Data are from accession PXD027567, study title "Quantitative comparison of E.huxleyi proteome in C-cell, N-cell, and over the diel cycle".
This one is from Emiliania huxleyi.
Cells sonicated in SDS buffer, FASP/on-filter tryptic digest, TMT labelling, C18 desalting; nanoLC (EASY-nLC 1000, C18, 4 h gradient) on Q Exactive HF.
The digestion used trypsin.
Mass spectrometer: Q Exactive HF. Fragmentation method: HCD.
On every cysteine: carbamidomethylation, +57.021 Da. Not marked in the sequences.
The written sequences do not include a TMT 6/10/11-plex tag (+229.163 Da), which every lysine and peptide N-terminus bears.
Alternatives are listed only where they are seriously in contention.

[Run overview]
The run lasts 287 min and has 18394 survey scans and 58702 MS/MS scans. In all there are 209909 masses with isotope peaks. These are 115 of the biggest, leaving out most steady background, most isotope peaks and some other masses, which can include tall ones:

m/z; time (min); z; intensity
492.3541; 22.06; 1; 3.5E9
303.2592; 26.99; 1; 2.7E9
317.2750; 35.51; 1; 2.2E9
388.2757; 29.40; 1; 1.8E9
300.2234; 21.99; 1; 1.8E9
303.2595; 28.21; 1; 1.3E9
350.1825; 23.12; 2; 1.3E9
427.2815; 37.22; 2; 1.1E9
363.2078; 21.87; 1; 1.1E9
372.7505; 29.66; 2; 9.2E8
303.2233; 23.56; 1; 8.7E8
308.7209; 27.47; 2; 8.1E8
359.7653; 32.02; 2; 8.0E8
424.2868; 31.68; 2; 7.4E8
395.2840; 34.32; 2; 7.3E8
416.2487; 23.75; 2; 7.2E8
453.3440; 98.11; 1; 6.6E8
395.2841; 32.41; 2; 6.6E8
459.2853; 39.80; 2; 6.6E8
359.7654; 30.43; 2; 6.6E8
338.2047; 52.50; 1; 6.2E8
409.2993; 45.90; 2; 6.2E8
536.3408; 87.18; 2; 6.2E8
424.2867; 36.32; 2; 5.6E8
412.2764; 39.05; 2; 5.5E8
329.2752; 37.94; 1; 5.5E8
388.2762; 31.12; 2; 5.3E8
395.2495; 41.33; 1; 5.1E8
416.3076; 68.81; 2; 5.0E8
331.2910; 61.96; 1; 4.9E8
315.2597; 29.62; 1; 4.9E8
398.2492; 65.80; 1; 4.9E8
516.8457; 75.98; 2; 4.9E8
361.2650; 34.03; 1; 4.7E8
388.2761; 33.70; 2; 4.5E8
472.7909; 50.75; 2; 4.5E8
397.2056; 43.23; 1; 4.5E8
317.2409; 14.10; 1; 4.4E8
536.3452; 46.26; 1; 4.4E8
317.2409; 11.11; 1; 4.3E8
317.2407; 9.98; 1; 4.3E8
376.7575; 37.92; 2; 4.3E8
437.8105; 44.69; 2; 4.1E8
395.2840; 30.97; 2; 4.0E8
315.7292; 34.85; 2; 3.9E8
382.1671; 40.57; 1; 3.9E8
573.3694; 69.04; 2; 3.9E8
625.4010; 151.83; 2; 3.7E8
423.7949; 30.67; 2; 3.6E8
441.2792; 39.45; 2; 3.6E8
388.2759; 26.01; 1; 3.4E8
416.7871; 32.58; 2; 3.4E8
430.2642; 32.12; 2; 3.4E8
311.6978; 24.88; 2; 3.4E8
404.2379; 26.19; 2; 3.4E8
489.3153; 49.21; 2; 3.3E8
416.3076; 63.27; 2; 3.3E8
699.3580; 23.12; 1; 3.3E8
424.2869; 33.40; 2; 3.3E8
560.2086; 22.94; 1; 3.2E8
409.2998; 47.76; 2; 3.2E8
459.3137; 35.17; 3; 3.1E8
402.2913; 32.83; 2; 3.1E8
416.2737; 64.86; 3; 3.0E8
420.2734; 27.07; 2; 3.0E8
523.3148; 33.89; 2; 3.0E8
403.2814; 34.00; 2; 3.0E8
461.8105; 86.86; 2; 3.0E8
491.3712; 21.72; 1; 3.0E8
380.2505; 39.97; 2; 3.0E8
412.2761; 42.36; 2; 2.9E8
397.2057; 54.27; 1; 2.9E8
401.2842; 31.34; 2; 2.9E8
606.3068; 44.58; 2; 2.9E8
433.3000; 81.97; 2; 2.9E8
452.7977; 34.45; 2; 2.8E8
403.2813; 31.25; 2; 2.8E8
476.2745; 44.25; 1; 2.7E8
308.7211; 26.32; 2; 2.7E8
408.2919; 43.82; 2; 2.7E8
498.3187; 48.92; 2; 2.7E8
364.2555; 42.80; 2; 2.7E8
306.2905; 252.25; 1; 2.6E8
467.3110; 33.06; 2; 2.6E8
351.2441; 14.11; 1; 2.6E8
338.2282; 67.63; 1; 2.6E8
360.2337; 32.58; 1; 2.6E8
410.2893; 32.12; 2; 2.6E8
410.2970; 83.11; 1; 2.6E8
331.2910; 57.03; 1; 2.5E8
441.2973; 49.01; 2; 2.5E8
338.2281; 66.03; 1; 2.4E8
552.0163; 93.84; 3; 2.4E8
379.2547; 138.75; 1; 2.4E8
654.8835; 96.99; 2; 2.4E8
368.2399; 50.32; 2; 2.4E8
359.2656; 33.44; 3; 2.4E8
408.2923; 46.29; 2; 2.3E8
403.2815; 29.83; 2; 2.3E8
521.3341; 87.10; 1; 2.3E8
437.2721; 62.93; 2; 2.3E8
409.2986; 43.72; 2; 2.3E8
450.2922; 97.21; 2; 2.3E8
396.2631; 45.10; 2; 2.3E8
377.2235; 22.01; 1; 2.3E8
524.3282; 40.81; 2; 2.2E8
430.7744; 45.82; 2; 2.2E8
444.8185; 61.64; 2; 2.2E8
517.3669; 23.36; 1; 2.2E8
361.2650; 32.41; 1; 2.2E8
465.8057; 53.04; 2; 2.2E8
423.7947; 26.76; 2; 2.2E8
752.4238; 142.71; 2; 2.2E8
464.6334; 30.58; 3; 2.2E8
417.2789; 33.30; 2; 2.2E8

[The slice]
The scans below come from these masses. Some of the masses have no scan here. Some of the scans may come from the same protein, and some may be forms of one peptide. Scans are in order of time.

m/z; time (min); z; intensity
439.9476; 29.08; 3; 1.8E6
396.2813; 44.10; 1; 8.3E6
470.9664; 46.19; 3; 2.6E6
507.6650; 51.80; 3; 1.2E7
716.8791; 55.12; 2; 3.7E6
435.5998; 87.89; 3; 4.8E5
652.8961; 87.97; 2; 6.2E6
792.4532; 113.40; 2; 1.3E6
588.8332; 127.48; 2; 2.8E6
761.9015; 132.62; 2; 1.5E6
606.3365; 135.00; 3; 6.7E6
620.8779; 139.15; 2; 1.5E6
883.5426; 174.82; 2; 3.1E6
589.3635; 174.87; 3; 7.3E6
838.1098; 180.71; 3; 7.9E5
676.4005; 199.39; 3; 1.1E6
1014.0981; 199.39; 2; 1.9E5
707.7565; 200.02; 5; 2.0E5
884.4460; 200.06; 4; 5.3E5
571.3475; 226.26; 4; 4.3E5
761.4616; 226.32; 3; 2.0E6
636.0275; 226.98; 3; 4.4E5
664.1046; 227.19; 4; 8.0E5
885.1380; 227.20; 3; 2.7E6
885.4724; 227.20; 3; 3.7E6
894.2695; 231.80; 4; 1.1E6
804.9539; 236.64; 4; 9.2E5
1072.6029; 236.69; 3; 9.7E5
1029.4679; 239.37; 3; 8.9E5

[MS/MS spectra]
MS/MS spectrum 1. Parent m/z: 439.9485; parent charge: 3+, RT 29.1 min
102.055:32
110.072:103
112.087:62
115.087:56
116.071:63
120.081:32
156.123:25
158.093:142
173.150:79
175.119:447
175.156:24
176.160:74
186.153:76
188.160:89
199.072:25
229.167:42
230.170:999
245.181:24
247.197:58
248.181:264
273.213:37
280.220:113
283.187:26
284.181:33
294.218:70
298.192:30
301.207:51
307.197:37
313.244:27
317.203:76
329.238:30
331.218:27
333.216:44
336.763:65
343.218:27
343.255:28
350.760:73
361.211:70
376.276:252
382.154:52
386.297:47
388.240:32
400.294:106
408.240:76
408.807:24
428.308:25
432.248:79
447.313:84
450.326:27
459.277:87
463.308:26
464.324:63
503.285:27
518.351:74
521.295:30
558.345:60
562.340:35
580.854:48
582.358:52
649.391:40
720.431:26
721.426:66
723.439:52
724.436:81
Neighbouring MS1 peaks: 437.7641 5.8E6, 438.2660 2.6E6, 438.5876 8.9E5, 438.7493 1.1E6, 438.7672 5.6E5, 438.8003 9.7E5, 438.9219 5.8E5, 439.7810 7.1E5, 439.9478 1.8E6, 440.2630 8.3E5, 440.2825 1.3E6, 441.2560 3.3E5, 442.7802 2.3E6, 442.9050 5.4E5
Peak assignments:
230.170	whole tag
175.119	y1
158.093	y1-NH3
400.294	b3++
350.760	b2++
294.218	b1++
464.324	b4++
112.087	imm(R-NH3)
102.055	imm(E)
Best candidate: KLVQSER (prob. 0.98)
From: Eukaryotic translation initiation factor 3 subunit 7 (EHUX00137_LOCUS19251, A0A7S3SE89)

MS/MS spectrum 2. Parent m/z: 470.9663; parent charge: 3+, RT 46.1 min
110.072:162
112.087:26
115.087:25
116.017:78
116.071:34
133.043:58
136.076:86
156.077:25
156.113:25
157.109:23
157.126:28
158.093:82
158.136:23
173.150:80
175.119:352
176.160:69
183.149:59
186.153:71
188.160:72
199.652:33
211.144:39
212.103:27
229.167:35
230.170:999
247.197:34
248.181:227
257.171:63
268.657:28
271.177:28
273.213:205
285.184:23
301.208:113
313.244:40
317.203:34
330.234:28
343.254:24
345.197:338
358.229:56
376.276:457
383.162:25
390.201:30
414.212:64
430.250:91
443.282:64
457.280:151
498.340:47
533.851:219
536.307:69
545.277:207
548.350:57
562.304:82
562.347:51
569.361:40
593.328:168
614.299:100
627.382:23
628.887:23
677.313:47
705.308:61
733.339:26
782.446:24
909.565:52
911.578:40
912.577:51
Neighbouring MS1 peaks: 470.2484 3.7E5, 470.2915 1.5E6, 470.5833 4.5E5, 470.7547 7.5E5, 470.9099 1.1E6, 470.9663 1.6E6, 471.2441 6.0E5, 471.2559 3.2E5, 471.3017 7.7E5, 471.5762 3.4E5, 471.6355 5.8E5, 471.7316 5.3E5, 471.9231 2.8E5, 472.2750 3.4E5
Peak assignments:
230.170	whole tag
175.119	y1
345.197	b1
533.851	y7++
457.280	b4++
158.093	y1-NH3
562.347	b6++
498.340	y4
569.361	int PNK
317.203	a1
271.177	y2-NH3
112.087	imm(R-NH3)
157.109	y1-H2O
Best candidate: DPNKPIIR (prob. 0.95)
From: Eukaryotic translation initiation factor 3 subunit 7 (EHUX00137_LOCUS19251, A0A7S3SE89)

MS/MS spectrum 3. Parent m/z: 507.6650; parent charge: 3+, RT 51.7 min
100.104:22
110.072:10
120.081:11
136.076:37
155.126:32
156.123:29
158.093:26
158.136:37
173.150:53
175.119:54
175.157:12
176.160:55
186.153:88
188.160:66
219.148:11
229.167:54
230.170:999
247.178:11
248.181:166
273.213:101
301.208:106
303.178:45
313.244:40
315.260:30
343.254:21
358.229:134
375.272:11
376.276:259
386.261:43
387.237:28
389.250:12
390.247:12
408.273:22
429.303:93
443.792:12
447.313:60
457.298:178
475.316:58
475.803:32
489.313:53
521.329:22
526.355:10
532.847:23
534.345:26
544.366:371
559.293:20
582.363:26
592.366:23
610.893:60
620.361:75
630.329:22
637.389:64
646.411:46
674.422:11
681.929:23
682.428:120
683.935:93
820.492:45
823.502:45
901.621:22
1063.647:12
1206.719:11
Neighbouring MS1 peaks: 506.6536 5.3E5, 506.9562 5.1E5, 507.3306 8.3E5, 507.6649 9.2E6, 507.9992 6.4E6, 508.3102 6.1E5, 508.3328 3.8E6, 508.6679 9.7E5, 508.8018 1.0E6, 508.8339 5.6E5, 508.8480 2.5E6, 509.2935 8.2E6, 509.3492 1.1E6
Peak assignments:
230.170	whole tag
544.366	y3
376.276	y1
457.298	b3
358.229	b2
301.208	b1
273.213	a1
429.303	a3
620.361	b4
447.313	y2
610.893	y7++
489.313	b5++
136.076	imm(Y)
532.847	y5++
592.366	a4
901.621	y4
526.355	y3-H2O
Best candidate: AGVYKPAK (prob. 0.99)
From: Malate dehydrogenase (EHUX00137_LOCUS32190, A0A7S3WRC0)

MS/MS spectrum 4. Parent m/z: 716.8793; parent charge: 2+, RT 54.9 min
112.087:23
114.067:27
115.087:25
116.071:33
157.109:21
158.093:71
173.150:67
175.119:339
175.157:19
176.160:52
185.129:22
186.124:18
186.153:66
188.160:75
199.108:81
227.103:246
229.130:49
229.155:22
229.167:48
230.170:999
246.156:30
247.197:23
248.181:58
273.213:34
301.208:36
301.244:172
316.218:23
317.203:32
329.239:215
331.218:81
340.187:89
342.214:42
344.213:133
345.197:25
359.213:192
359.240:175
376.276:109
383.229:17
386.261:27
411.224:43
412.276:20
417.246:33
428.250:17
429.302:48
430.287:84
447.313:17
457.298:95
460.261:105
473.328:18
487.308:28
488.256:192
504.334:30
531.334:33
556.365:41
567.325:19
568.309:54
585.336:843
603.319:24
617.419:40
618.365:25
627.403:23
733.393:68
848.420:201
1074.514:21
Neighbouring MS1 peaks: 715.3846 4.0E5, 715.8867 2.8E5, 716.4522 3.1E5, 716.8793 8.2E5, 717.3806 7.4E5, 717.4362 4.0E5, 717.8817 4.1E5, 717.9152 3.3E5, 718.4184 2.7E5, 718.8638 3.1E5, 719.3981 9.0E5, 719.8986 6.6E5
Peak assignments:
230.170	whole tag
585.336	y5
175.119	y1
227.103	int PE
329.239	b1
848.420	b6
359.240	y3
301.244	a1
340.187	int PEI
430.287	b2
199.108	int PE-CO
158.093	y1-NH3
733.393	b5
568.309	y5-NH3
229.130	y2-NH3
411.224	int PEIA
342.214	y3-NH3
531.334	b3
246.156	y2
618.365	b4
112.087	imm(R-NH3)
185.129	int IA
1074.514	b8
157.109	y1-H2O
412.276	b2-H2O
567.325	y5-H2O
Best candidate: VTTSDDPEIAR (prob. 0.99)
From: Eukaryotic translation initiation factor 3 subunit 7 (EHUX00137_LOCUS19251, A0A7S3SE89)

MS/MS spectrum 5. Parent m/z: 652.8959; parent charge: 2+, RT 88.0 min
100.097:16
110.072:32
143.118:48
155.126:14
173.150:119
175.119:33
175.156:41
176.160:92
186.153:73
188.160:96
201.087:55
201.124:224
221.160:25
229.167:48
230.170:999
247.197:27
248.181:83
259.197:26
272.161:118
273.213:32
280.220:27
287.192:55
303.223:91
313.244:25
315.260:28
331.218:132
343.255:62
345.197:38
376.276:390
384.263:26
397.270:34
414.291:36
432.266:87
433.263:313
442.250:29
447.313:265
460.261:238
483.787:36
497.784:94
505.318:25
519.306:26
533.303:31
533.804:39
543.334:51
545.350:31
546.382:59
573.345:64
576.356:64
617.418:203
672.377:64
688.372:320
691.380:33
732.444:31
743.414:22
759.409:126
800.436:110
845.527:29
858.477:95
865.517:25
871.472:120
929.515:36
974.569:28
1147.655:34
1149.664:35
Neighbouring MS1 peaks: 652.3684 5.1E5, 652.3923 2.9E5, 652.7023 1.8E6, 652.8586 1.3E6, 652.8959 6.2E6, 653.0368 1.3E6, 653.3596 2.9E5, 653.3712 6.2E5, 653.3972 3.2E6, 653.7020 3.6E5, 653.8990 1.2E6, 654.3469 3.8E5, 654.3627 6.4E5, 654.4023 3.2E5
Peak assignments:
230.170	whole tag
376.276	y1
688.372	b4
447.313	y2
460.261	b2
617.418	y4
331.218	b1
759.409	b5
858.477	b6
303.223	a1
432.266	a2
573.345	b3
546.382	y3
929.515	b7
732.444	y5
545.350	a3
845.527	y6
442.250	b2-H2O
974.569	y7
Best candidate: TELDAVAK (prob. 0.99)
From: Eukaryotic translation initiation factor 3 subunit 7 (EHUX00137_LOCUS19251, A0A7S3SE89)

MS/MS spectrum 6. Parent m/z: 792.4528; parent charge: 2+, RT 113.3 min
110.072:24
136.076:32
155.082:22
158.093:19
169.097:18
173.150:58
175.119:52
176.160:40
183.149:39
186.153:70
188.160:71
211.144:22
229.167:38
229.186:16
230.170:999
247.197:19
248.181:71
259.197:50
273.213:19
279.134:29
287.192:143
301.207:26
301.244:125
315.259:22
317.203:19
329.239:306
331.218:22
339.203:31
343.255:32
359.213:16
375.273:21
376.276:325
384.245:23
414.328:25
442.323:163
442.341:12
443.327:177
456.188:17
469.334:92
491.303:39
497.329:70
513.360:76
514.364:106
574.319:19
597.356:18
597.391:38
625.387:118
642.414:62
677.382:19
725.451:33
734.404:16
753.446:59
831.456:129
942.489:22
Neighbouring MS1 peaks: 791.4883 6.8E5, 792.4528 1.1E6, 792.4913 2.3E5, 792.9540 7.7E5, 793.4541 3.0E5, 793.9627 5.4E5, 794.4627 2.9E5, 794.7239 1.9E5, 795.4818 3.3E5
Peak assignments:
230.170	whole tag
376.276	y1
287.192	b1
831.456	y5
625.387	b4
469.334	a3
497.329	b3
753.446	b5
259.197	a1
491.303	y2
597.391	a4
725.451	a5
339.203	int PLQ
384.245	b2
942.489	y6-NH3
677.382	y3
456.188	int PGWD
734.404	y4
Best candidate: GPLQQPGWDK (prob. 0.99)
From: Eukaryotic translation initiation factor 3 subunit 7 (EHUX00137_LOCUS19251, A0A7S3SE89)

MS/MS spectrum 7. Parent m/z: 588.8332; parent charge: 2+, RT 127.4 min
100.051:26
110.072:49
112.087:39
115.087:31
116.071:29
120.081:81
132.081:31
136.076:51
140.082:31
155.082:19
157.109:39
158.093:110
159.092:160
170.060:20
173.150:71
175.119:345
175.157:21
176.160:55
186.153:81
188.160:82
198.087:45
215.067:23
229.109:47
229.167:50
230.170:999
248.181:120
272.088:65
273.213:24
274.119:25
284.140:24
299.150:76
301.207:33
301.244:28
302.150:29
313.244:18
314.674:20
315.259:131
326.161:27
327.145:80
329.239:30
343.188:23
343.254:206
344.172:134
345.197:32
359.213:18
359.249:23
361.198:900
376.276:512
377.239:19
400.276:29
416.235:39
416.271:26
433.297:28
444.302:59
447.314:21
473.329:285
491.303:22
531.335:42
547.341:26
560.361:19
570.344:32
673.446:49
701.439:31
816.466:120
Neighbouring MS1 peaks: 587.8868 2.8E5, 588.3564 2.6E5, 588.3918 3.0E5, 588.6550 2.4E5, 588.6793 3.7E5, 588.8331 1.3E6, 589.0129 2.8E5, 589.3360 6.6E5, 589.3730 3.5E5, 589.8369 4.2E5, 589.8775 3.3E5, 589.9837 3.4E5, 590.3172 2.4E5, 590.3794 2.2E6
Peak assignments:
230.170	whole tag
361.198	y2
175.119	y1
343.254	b1
159.092	imm(W)
344.172	y2-NH3
315.259	a1
816.466	b6
158.093	y1-NH3
444.302	b2
673.446	a5
531.335	b3
157.109	y1-H2O
112.087	imm(R-NH3)
570.344	b4-H2O
701.439	b5
343.188	y2-H2O
Best candidate: LTSGIDWR (prob. 0.80)
From: Eukaryotic translation initiation factor 3 subunit 7 (EHUX00137_LOCUS19251, A0A7S3SE89), if the peptide is right

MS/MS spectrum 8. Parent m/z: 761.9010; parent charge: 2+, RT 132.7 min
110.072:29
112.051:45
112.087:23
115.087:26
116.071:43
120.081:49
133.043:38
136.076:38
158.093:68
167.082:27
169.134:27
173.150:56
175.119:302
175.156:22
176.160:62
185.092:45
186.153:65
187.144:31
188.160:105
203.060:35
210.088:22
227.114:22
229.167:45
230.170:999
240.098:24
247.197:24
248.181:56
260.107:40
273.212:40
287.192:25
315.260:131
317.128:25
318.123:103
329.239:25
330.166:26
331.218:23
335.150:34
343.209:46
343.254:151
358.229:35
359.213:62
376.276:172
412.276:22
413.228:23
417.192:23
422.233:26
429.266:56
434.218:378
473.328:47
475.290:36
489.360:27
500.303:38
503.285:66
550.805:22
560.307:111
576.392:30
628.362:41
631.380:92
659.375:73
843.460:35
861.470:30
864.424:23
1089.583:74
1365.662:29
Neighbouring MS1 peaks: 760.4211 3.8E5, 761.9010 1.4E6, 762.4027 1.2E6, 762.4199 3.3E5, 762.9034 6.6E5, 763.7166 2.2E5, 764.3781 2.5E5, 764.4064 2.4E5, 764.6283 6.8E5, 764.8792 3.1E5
Peak assignments:
230.170	whole tag
434.218	y3
175.119	y1
343.254	b1
315.260	a1
560.307	b3
318.123	y2-NH3
631.380	a4
1089.583	b8
659.375	b4
158.093	y1-NH3
503.285	b2
133.043	imm(C(cam))
475.290	a2
843.460	b6-H2O
335.150	y2
861.470	b6
330.166	int TLD
317.128	int CGV
112.087	imm(R-NH3)
417.192	y3-NH3
864.424	y7
Best candidate: LCGVTTLDVCR (prob. 0.99)
From: Malate dehydrogenase (EHUX00137_LOCUS32190, A0A7S3WRC0)

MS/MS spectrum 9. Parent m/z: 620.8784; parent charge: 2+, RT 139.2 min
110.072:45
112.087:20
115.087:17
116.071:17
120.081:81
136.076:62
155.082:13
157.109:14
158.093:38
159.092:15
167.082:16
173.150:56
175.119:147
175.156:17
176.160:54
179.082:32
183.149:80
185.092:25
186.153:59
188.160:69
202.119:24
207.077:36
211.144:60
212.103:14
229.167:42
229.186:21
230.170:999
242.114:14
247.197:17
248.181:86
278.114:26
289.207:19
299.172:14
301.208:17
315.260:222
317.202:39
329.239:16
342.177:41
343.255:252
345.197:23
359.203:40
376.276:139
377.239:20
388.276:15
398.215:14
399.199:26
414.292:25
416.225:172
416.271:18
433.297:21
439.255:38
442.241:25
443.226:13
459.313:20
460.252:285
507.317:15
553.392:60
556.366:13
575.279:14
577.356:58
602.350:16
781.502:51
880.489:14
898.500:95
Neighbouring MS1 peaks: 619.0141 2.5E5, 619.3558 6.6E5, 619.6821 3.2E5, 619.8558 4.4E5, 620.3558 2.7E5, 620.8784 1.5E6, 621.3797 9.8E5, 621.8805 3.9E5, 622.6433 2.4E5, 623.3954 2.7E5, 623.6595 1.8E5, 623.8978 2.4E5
Peak assignments:
230.170	whole tag
460.252	y4
343.255	b1
315.260	a1
175.119	y1
898.500	y8
553.392	b3
781.502	b5
342.177	y3-NH3
359.203	y3
158.093	y1-NH3
439.255	int PLID
442.241	y4-H2O
112.087	imm(R-NH3)
575.279	y5
880.489	y8-H2O
157.109	y1-H2O
443.226	y4-NH3
Best candidate: LPLIDTPSR (prob. 0.99)
From: Poly [ADP-ribose] polymerase (EMIHUDRAFT_41396, R1FP30)

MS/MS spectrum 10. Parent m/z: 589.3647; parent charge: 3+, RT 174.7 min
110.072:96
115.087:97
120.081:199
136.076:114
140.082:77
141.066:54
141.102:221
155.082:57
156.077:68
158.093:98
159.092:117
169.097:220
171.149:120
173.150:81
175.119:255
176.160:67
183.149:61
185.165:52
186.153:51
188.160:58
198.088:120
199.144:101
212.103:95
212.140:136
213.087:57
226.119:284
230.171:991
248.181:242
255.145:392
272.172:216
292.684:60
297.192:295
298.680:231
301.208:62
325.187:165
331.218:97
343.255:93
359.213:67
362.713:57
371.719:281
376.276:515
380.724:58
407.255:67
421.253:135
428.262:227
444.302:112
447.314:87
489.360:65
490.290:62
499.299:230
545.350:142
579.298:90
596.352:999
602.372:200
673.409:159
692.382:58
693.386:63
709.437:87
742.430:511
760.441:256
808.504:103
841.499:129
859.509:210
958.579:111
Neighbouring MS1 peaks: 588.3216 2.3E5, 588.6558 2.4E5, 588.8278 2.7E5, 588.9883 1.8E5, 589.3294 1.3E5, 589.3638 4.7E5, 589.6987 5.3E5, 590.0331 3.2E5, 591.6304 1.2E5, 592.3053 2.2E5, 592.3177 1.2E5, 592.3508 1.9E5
Peak assignments:
596.352	y6
230.171	whole tag
742.430	b6-H2O
255.145	y2-NH3
226.119	int PAG
760.441	b6
175.119	y1
298.680	y6++
499.299	y5
428.262	y4
141.102	int PA-CO
169.097	int PA
272.172	y2
859.509	b7
602.372	b4
325.187	int PAGV
673.409	b5
545.350	b3
841.499	b7-H2O
171.149	int VV-CO
444.302	b2
958.579	b8
808.504	y8
199.144	int VV
158.093	y1-NH3
331.218	b1
709.437	y7
Best candidate: TLTGASVVVIPAGVPR (prob. 0.99)
From: Malate dehydrogenase (EHUX00137_LOCUS32190, A0A7S3WRC0)

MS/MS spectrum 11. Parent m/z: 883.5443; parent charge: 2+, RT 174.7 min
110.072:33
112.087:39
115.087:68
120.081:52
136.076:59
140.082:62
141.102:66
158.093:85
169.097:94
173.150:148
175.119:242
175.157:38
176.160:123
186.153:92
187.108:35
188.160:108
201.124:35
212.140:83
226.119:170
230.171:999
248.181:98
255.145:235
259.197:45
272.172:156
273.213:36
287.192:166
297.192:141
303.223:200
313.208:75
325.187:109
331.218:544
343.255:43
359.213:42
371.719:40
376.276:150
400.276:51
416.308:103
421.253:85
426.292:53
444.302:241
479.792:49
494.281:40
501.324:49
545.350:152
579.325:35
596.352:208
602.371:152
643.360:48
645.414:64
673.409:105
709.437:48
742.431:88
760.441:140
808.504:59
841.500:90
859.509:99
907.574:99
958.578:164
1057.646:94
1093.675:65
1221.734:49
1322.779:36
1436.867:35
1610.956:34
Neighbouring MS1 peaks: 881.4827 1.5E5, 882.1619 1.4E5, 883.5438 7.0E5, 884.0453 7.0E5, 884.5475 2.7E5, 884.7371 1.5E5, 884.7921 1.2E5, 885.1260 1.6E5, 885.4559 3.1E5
Same neutral mass as scan 10, in a different charge state and at about the same time. The peaks in common include scan 10's b6, b7, b8, y1, y2, y6, y7 and y8.
Peak assignments:
230.171	whole tag
331.218	b1
175.119	y1
444.302	b2
255.145	y2-NH3
596.352	y6
303.223	a1
226.119	int PAG
958.578	b8
272.172	y2
545.350	b3
602.371	b4
760.441	b6
325.187	int PAGV
673.409	b5
416.308	a2
859.509	b7
907.574	y9
169.097	int PA
1057.646	b9
841.500	b7-H2O
742.431	b6-H2O
158.093	y1-NH3
141.102	int PA-CO
1093.675	y11
645.414	a5
808.504	y8
426.292	b2-H2O
1221.734	y13
709.437	y7
112.087	imm(R-NH3)
1322.779	y14
187.108	int SV
579.325	y6-NH3
Best candidate: TLTGASVVVIPAGVPR (prob. 0.99)
From: Malate dehydrogenase (EHUX00137_LOCUS32190, A0A7S3WRC0)

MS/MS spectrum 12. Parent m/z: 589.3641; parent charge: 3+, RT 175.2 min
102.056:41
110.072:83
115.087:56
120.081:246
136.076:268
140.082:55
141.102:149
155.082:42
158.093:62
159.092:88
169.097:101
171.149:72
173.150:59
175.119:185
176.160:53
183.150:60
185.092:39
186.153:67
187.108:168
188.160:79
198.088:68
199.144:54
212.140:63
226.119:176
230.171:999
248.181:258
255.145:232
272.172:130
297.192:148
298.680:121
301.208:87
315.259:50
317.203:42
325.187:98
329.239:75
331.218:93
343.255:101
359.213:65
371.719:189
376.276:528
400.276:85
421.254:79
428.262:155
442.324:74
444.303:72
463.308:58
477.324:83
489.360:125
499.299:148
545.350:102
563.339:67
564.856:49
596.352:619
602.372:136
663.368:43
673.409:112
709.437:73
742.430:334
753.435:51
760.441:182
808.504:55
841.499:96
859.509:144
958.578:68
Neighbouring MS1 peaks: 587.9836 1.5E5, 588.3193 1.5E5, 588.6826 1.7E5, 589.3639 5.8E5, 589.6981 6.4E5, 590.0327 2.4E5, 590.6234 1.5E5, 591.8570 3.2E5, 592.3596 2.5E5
The same precursor as scan 10. Shared peaks include scan 10's y1, y2, y4, y5, y6, y6++, y7 and y8.
Peak assignments:
230.171	whole tag
596.352	y6
742.430	b6-H2O
255.145	y2-NH3
175.119	y1
760.441	b6
226.119	int PAG
428.262	y4
499.299	y5
859.509	b7
602.372	b4
272.172	y2
298.680	y6++
673.409	b5
545.350	b3
325.187	int PAGV
841.499	b7-H2O
331.218	b1
709.437	y7
444.303	b2
958.578	b8
158.093	y1-NH3
808.504	y8
Best candidate: TLTGASVVVIPAGVPR (prob. 0.99)
From: Malate dehydrogenase (EHUX00137_LOCUS32190, A0A7S3WRC0)

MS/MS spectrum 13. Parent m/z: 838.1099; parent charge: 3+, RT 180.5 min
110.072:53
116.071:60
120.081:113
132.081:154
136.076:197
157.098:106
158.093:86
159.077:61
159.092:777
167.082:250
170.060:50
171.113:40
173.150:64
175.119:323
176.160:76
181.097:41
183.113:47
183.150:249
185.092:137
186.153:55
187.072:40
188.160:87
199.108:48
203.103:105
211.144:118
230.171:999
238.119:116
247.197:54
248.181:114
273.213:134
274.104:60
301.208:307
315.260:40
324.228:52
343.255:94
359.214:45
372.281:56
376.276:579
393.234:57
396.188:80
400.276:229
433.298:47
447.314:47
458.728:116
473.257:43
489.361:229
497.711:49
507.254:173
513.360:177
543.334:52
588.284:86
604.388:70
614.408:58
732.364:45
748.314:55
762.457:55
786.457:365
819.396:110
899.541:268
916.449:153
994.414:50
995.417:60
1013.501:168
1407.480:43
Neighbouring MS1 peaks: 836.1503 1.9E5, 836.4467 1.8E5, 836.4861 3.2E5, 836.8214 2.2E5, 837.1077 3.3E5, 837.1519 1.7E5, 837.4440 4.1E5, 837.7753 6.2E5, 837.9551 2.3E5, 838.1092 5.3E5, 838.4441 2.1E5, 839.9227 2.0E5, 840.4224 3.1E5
Peak assignments:
230.171	whole tag
159.092	imm(W)
786.457	b6
175.119	y1
301.208	b1
899.541	b7
400.276	b2
513.360	b3
507.254	y10++
1013.501	y10
916.449	y9
273.213	a1
458.728	y9++
819.396	y8
158.093	y1-NH3
274.104	int TGD
614.408	b4
372.281	a2
732.364	y7
Best candidate: AVITGDLPSAGTWPPSGNSGLER selected as M+1 (prob. 0.99)
From: Malate dehydrogenase (EHUX00137_LOCUS32190, A0A7S3WRC0)

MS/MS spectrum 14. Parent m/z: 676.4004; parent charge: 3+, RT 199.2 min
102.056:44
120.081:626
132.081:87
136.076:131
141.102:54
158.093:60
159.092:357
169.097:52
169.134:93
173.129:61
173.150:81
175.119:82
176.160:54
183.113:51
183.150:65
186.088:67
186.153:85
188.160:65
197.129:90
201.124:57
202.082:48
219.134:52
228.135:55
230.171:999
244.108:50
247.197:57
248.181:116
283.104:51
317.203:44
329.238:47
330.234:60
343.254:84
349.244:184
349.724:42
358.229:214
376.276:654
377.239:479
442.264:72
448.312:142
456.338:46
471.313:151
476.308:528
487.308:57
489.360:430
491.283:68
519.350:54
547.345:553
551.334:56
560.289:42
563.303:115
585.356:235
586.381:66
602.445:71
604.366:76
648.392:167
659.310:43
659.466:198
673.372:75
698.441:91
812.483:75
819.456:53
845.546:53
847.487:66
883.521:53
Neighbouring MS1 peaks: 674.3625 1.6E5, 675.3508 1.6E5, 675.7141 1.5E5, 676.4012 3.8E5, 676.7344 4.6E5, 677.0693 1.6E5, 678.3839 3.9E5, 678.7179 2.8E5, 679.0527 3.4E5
Peak assignments:
230.171	whole tag
376.276	y1
489.360	y2
159.092	imm(W)
585.356	b3
358.229	b1
659.466	y4
471.313	b2
698.441	b4
812.483	b5
602.445	y3
330.234	y4++
883.521	b6
845.546	y5
Best candidate: QINLNANNAWGILK (prob. 0.99)
From: Eukaryotic translation initiation factor 3 subunit 7 (EHUX00137_LOCUS19251, A0A7S3SE89)

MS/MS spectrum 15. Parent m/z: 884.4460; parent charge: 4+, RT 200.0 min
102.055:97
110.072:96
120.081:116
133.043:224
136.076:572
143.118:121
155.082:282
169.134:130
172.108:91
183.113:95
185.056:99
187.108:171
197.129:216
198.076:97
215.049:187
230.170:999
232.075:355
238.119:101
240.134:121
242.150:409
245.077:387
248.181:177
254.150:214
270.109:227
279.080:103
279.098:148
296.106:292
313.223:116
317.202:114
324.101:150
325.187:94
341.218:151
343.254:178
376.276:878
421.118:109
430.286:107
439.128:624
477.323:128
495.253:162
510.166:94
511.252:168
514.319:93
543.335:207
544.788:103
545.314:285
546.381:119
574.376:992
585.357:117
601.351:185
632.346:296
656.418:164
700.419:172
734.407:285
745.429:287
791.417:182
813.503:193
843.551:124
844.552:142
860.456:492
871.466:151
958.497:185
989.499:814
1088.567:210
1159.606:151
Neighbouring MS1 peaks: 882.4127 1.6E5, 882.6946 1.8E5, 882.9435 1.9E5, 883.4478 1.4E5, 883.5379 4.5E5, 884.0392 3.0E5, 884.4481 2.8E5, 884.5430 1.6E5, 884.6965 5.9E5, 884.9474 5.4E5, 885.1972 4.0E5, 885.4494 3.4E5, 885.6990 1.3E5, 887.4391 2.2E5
Peak assignments:
230.170	whole tag
574.376	y3
376.276	y1
989.499	b7
439.128	int CYD
136.076	imm(Y)
860.456	b6
242.150	int VAA
245.077	int DE
232.075	int AC
632.346	b4
296.106	int CY-CO
745.429	b5
545.314	b3
734.407	y4
155.082	int PG
133.043	imm(C(cam))
254.150	int PGV
1088.567	b8
958.497	y6
791.417	y13++
343.254	b1
511.252	int PGVAAD
1159.606	b9
871.466	y5
324.101	int CY
279.098	int YD
477.323	y2
430.286	b2
102.055	imm(E)
110.072	imm(H)
325.187	int PGVA
510.166	int ACYD
Best candidate: LSDSIDEVACYDVVGTPGVAADLSHCPTK (prob. 0.99)
From: Malate dehydrogenase (EHUX00137_LOCUS32190, A0A7S3WRC0)

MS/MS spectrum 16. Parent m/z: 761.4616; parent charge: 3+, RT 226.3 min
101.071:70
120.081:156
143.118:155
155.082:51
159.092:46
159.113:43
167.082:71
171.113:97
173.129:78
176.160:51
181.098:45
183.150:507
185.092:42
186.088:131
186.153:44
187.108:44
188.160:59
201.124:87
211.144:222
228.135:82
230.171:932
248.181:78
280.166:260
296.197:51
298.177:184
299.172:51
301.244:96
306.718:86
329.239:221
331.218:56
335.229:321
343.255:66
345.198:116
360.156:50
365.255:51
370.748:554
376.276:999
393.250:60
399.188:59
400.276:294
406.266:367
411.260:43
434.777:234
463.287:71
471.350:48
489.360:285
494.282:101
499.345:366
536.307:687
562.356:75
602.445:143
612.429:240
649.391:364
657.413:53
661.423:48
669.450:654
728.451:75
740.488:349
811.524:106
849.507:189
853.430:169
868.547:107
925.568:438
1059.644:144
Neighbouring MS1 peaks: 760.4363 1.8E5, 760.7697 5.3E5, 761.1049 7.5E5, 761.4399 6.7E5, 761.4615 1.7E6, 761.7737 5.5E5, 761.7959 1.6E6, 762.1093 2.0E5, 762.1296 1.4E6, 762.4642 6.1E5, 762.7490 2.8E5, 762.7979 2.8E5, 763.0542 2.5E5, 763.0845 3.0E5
Peak assignments:
376.276	y1
230.171	whole tag
536.307	y2
669.450	b5
183.150	int PL-CO
925.568	b9
499.345	b3
649.391	y3
740.488	b6
400.276	b2
280.166	int PLS-H2O
612.429	b4
211.144	int PL
329.239	b1
849.507	y5
298.177	int PLS
143.118	int AV-CO
1059.644	y7
186.088	int GQ
868.547	b8
811.524	b7
171.113	int AV
301.244	a1
201.124	int LS
228.135	int GGI
173.129	int LS-CO
101.071	imm(Q)
299.172	int IGQ
471.350	a3
411.260	int PLSL
Best candidate: VAVLGAAGGIGQPLSLLCK (prob. 0.99)
From: Malate dehydrogenase (EHUX00137_LOCUS32190, A0A7S3WRC0)

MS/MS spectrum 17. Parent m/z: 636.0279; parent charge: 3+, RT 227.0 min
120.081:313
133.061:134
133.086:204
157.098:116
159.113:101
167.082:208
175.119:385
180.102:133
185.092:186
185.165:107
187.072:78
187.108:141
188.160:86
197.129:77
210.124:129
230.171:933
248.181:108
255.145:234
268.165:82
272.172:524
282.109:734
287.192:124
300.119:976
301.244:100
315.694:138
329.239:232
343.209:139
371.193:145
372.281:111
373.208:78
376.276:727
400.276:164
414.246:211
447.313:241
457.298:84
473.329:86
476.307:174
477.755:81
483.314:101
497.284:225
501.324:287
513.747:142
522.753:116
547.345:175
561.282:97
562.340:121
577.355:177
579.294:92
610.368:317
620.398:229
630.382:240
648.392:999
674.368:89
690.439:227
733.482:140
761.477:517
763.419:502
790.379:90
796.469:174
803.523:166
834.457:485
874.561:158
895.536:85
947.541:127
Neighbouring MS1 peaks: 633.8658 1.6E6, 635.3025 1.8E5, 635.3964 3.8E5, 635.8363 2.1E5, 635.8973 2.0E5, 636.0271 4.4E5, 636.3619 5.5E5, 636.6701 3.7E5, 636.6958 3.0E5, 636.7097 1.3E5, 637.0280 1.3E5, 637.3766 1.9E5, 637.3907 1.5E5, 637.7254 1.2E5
Peak assignments:
648.392	b4
230.171	whole tag
272.172	y2
763.419	b5
834.457	b6
175.119	y1
610.368	y6-CH4SO
120.081	imm(F)
630.382	b4-H2O
255.145	y2-NH3
329.239	b1
620.398	a4
497.284	y5-CH4SO
414.246	y4
547.345	b3
796.469	y8-CH4SO
476.307	b2
343.209	y3
947.541	b7
301.244	a1
561.282	y5
674.368	y6
895.536	y9-CH4SO
Best candidate: VFATDAIVSVIM[Oxidation]AAPR (prob. 0.99)
From: Eukaryotic translation initiation factor 3 subunit 7 (EHUX00137_LOCUS19251, A0A7S3SE89)

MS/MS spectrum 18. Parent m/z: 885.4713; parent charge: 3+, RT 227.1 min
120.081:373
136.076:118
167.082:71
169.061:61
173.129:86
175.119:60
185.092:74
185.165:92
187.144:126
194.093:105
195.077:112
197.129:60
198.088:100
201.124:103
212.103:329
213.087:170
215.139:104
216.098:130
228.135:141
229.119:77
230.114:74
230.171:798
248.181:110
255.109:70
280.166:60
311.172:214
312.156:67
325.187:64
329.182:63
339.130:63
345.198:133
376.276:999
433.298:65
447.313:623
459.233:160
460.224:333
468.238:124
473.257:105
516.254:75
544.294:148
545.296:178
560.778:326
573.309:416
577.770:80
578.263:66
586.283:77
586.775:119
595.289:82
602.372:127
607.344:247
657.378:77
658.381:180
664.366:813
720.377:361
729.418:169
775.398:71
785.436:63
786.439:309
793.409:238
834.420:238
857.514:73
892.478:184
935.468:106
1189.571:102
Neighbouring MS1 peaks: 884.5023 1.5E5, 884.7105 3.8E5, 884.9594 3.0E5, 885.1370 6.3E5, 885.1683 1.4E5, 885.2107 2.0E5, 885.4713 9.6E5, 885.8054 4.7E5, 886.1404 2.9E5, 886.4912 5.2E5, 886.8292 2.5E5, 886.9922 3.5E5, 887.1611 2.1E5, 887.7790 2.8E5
Peak assignments:
376.276	y1
664.366	y4
230.171	whole tag
447.313	y2
573.309	b3
120.081	imm(F)
720.377	b4
460.224	b2
212.103	int QT-H2O
607.344	y3
793.409	y5
834.420	b5
311.172	int VQT-H2O
892.478	y6
545.296	y8-NH3++
228.135	int VQ
345.198	b1
216.098	int NT
187.144	int TL-CO
935.468	b6
215.139	int TL
201.124	int SI
1189.571	b9-H2O
198.088	int NT-H2O
173.129	int SI-CO
229.119	int DL
230.114	int QT
775.398	y5-H2O
329.182	int VQT
197.129	int TL-H2O
Best candidate: DDLFNTNASIVQTLVEGCAK selected as M+1 (prob. 0.99)
From: Malate dehydrogenase (EHUX00137_LOCUS32190, A0A7S3WRC0)

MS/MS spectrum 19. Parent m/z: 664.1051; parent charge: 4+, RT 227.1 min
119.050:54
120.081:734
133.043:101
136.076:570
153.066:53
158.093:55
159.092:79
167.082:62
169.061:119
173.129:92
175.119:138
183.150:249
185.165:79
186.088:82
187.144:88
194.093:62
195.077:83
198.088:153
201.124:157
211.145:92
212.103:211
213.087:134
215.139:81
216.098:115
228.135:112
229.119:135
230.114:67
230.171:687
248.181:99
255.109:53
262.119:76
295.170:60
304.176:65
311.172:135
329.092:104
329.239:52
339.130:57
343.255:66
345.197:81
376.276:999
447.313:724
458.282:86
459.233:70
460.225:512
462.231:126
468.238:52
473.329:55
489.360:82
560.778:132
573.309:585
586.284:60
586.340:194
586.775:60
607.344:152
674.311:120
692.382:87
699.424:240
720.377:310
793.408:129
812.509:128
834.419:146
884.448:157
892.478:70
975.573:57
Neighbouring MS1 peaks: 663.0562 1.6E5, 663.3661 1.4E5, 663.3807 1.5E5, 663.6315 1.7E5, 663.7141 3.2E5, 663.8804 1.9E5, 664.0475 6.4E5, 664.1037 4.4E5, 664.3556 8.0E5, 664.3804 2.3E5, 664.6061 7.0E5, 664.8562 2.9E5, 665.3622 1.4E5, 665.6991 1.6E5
Peak assignments:
376.276	y1
120.081	imm(F)
447.313	y2
230.171	whole tag
573.309	b3
460.225	b2
720.377	b4
212.103	int QT-H2O
201.124	int SI
198.088	int NT-H2O
607.344	y3
834.419	b5
229.119	int DL
793.408	y5
216.098	int NT
228.135	int VQ
133.043	imm(C(cam))
173.129	int SI-CO
187.144	int TL-CO
692.382	a4
186.088	int NA
215.139	int TL
345.197	b1
262.119	int FN
892.478	y6
230.114	int QT
304.176	y3++
158.093	int NA-CO
Best candidate: DDLFNTNASIVQTLVEGCAK (prob. 0.99)
From: Malate dehydrogenase (EHUX00137_LOCUS32190, A0A7S3WRC0)

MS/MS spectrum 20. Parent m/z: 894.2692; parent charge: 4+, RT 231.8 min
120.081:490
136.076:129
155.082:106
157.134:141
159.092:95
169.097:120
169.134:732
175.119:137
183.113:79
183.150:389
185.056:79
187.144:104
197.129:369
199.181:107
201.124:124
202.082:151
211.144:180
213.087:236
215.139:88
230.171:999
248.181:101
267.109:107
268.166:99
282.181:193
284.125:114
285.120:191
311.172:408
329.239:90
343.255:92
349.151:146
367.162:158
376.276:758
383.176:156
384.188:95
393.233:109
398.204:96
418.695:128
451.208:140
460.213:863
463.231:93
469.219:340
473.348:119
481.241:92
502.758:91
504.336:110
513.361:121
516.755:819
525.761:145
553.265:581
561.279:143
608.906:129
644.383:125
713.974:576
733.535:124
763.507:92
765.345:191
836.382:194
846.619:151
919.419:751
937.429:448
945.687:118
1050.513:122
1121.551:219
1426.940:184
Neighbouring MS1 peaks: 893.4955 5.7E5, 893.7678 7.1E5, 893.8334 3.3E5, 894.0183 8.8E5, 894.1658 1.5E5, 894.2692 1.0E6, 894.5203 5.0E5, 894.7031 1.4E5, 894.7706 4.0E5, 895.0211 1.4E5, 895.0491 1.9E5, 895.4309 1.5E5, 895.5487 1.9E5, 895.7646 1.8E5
Peak assignments:
230.171	whole tag
376.276	y1
919.419	b6-H2O
553.265	b2
713.974	y9++
937.429	b6
311.172	int NPV
1121.551	b8
836.382	b5
282.181	int PIA
765.345	b4
1426.940	y9
846.619	y3
608.906	y7++
136.076	imm(Y)
733.535	y2
1050.513	b7
473.348	y4++
945.687	y4
284.125	int PDA
393.233	b1
398.204	int SNPV
763.507	y10++
Best candidate: YCPDATLAIISNPVNSTVPIAAEVLKK selected as M+2 (prob. 0.98)
From: Malate dehydrogenase (EHUX00137_LOCUS32190, A0A7S3WRC0)

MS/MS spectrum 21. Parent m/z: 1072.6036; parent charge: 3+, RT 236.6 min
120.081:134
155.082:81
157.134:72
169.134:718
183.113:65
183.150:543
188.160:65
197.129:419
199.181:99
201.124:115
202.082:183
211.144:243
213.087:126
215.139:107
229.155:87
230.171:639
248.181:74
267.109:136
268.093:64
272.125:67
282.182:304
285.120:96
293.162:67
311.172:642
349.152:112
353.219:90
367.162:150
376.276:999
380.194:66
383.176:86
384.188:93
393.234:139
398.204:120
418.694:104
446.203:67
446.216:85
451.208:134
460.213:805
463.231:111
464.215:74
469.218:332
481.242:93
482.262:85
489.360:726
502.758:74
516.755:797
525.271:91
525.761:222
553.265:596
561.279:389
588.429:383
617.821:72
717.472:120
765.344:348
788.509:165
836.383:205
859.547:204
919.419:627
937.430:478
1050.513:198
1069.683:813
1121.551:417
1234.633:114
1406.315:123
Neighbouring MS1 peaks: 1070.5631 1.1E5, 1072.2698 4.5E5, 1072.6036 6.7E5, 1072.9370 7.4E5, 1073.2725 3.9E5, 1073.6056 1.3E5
Peak assignments:
376.276	y1
1069.683	y8
489.360	y2
169.134	int PV-CO
311.172	int NPV
230.171	whole tag
919.419	b6-H2O
553.265	b2
183.150	int PI-CO
937.430	b6
197.129	int PV
1121.551	b8
588.429	y3
765.344	b4
282.182	int PIA
211.144	int PI
836.383	b5
859.547	y6
1050.513	b7
202.082	int SN
788.509	y5
393.234	b1
213.087	int PD
398.204	int SNPV
717.472	y4
201.124	int IS
1234.633	b9
215.139	int TL
525.271	a2
353.219	int PIAA
482.262	int PIAAE
272.125	int AAE
183.113	int IS-H2O
Best candidate: YCPDATLAIISNPVNSTVPIAAEVLK selected as M+1 (prob. 0.98)
From: Malate dehydrogenase (EHUX00137_LOCUS32190, A0A7S3WRC0)

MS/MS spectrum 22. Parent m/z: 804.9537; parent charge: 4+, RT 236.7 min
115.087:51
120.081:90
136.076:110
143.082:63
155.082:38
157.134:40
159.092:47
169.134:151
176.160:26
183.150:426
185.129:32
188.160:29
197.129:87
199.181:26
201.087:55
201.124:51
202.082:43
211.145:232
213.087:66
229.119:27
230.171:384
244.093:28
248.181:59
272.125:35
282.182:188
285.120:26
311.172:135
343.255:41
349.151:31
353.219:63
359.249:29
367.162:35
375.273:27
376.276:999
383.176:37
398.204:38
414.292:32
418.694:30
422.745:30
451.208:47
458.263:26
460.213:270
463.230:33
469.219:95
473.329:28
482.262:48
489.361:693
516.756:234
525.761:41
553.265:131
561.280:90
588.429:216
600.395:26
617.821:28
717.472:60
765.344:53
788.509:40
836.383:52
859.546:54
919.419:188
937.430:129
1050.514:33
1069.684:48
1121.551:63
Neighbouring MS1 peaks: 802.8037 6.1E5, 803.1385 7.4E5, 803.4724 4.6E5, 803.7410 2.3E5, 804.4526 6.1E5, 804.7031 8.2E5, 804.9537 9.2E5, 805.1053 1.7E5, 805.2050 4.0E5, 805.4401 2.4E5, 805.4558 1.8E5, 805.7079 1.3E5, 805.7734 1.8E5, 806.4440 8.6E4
Peak assignments:
376.276	y1
489.361	y2
183.150	int PI-CO
230.171	whole tag
211.145	int PI
588.429	y3
282.182	int PIA
919.419	b6-H2O
169.134	int PV-CO
311.172	int NPV
553.265	b2
937.430	b6
136.076	imm(Y)
197.129	int PV
213.087	int PD
1121.551	b8
143.082	int AA
353.219	int PIAA
717.472	y4
201.087	int AE
859.546	y6
765.344	b4
836.383	b5
201.124	int IS
115.087	int AA-CO
1069.684	y8
482.262	int PIAAE
202.082	int SN
788.509	y5
157.134	int LA-CO
398.204	int SNPV
272.125	int AAE
1050.514	b7
185.129	int LA
359.249	y1-NH3
229.119	int EV
Best candidate: YCPDATLAIISNPVNSTVPIAAEVLK selected as M+2 (prob. 0.98)
From: Malate dehydrogenase (EHUX00137_LOCUS32190, A0A7S3WRC0)

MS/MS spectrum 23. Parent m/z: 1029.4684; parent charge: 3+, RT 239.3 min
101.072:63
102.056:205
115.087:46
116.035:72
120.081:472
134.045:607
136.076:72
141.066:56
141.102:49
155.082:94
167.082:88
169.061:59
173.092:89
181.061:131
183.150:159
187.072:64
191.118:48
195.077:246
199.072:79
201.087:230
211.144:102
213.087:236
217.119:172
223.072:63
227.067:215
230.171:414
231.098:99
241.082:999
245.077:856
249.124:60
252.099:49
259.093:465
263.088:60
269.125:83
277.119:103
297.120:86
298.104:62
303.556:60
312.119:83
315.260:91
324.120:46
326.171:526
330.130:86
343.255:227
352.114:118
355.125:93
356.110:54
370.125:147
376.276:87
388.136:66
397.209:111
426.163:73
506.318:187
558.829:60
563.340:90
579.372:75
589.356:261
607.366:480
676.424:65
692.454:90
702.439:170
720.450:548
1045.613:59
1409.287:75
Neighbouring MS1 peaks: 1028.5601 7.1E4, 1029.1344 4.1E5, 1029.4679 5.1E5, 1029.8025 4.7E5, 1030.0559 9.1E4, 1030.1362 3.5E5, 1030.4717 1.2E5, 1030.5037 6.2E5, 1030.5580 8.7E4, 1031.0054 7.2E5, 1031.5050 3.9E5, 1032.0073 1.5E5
Peak assignments:
245.077	y2-H2O
134.045	y1
720.450	b4
326.171	int PLD
607.366	b3
120.081	imm(F)
230.171	whole tag
589.356	b3-H2O
343.255	b1
102.056	imm(E)
506.318	b2
702.439	b4-H2O
370.125	int EEE-H2O
397.209	int PLDA
315.260	a1
692.454	a4
330.130	int EEA
312.119	int EEA-H2O
579.372	a3
116.035	y1-H2O
136.076	imm(Y)
388.136	int EEE
263.088	y2
1045.613	b7
Best candidate: LYTIPLDAFEEEEEAAAEEGGAEEED selected as M+1 (prob. 0.90)
From: Eukaryotic translation initiation factor 3 subunit 7 (EHUX00137_LOCUS19251, A0A7S3SE89)

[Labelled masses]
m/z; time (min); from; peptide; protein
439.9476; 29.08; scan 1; KLVQSER; Eukaryotic translation initiation factor 3 subunit 7 (A0A7S3SE89)
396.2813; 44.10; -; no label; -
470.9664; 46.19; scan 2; DPNKPIIR; Eukaryotic translation initiation factor 3 subunit 7 (A0A7S3SE89)
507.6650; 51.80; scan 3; AGVYKPAK; Malate dehydrogenase (A0A7S3WRC0)
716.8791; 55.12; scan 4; VTTSDDPEIAR; Eukaryotic translation initiation factor 3 subunit 7 (A0A7S3SE89)
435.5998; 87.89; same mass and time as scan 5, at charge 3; TELDAVAK; Eukaryotic translation initiation factor 3 subunit 7 (A0A7S3SE89)
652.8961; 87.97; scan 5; TELDAVAK; Eukaryotic translation initiation factor 3 subunit 7 (A0A7S3SE89)
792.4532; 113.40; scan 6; GPLQQPGWDK; Eukaryotic translation initiation factor 3 subunit 7 (A0A7S3SE89)
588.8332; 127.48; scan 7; LTSGIDWR (uncertain); Eukaryotic translation initiation factor 3 subunit 7 (A0A7S3SE89), if the peptide is right
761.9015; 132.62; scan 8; LCGVTTLDVCR; Malate dehydrogenase (A0A7S3WRC0)
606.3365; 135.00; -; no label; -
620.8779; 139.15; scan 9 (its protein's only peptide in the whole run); LPLIDTPSR; Poly [ADP-ribose] polymerase (R1FP30) (rests on one peptide)
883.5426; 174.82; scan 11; TLTGASVVVIPAGVPR; Malate dehydrogenase (A0A7S3WRC0)
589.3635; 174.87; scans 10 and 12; TLTGASVVVIPAGVPR; Malate dehydrogenase (A0A7S3WRC0)
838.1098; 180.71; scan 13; AVITGDLPSAGTWPPSGNSGLER selected as M+1; Malate dehydrogenase (A0A7S3WRC0)
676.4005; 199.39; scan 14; QINLNANNAWGILK; Eukaryotic translation initiation factor 3 subunit 7 (A0A7S3SE89)
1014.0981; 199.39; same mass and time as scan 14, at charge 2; QINLNANNAWGILK; Eukaryotic translation initiation factor 3 subunit 7 (A0A7S3SE89)
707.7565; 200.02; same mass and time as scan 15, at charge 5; LSDSIDEVACYDVVGTPGVAADLSHCPTK; Malate dehydrogenase (A0A7S3WRC0)
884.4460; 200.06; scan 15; LSDSIDEVACYDVVGTPGVAADLSHCPTK; Malate dehydrogenase (A0A7S3WRC0)
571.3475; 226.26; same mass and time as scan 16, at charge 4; VAVLGAAGGIGQPLSLLCK; Malate dehydrogenase (A0A7S3WRC0)
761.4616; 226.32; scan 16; VAVLGAAGGIGQPLSLLCK; Malate dehydrogenase (A0A7S3WRC0)
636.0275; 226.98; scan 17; VFATDAIVSVIM[Oxidation]AAPR; Eukaryotic translation initiation factor 3 subunit 7 (A0A7S3SE89)
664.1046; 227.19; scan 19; DDLFNTNASIVQTLVEGCAK; Malate dehydrogenase (A0A7S3WRC0)
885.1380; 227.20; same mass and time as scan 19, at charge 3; DDLFNTNASIVQTLVEGCAK; Malate dehydrogenase (A0A7S3WRC0)
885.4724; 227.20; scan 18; DDLFNTNASIVQTLVEGCAK selected as M+1; Malate dehydrogenase (A0A7S3WRC0)
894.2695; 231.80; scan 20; YCPDATLAIISNPVNSTVPIAAEVLKK selected as M+2; Malate dehydrogenase (A0A7S3WRC0)
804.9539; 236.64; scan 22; YCPDATLAIISNPVNSTVPIAAEVLK selected as M+2; Malate dehydrogenase (A0A7S3WRC0)
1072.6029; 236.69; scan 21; YCPDATLAIISNPVNSTVPIAAEVLK selected as M+1; Malate dehydrogenase (A0A7S3WRC0)
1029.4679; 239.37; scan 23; LYTIPLDAFEEEEEAAAEEGGAEEED selected as M+1; Eukaryotic translation initiation factor 3 subunit 7 (A0A7S3SE89)

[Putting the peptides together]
- Scans 1, 2, 4, 5, 6, 14, 17 and 23: 8 peptides of Eukaryotic translation initiation factor 3 subunit 7 (EHUX00137_LOCUS19251, A0A7S3SE89). These scans cover residues 99-108, 235-241, 246-256, 268-283, 427-434, 531-544 and 563-596 of its 596 residues. Scan 7 may belong here too.
- Scans 3, 8, 10, 11, 12, 13, 15, 16, 18, 19, 20, 21 and 22: 9 peptides of Malate dehydrogenase (EHUX00137_LOCUS32190, A0A7S3WRC0). These scans cover residues 47-133 and 140-205 of its 364 residues.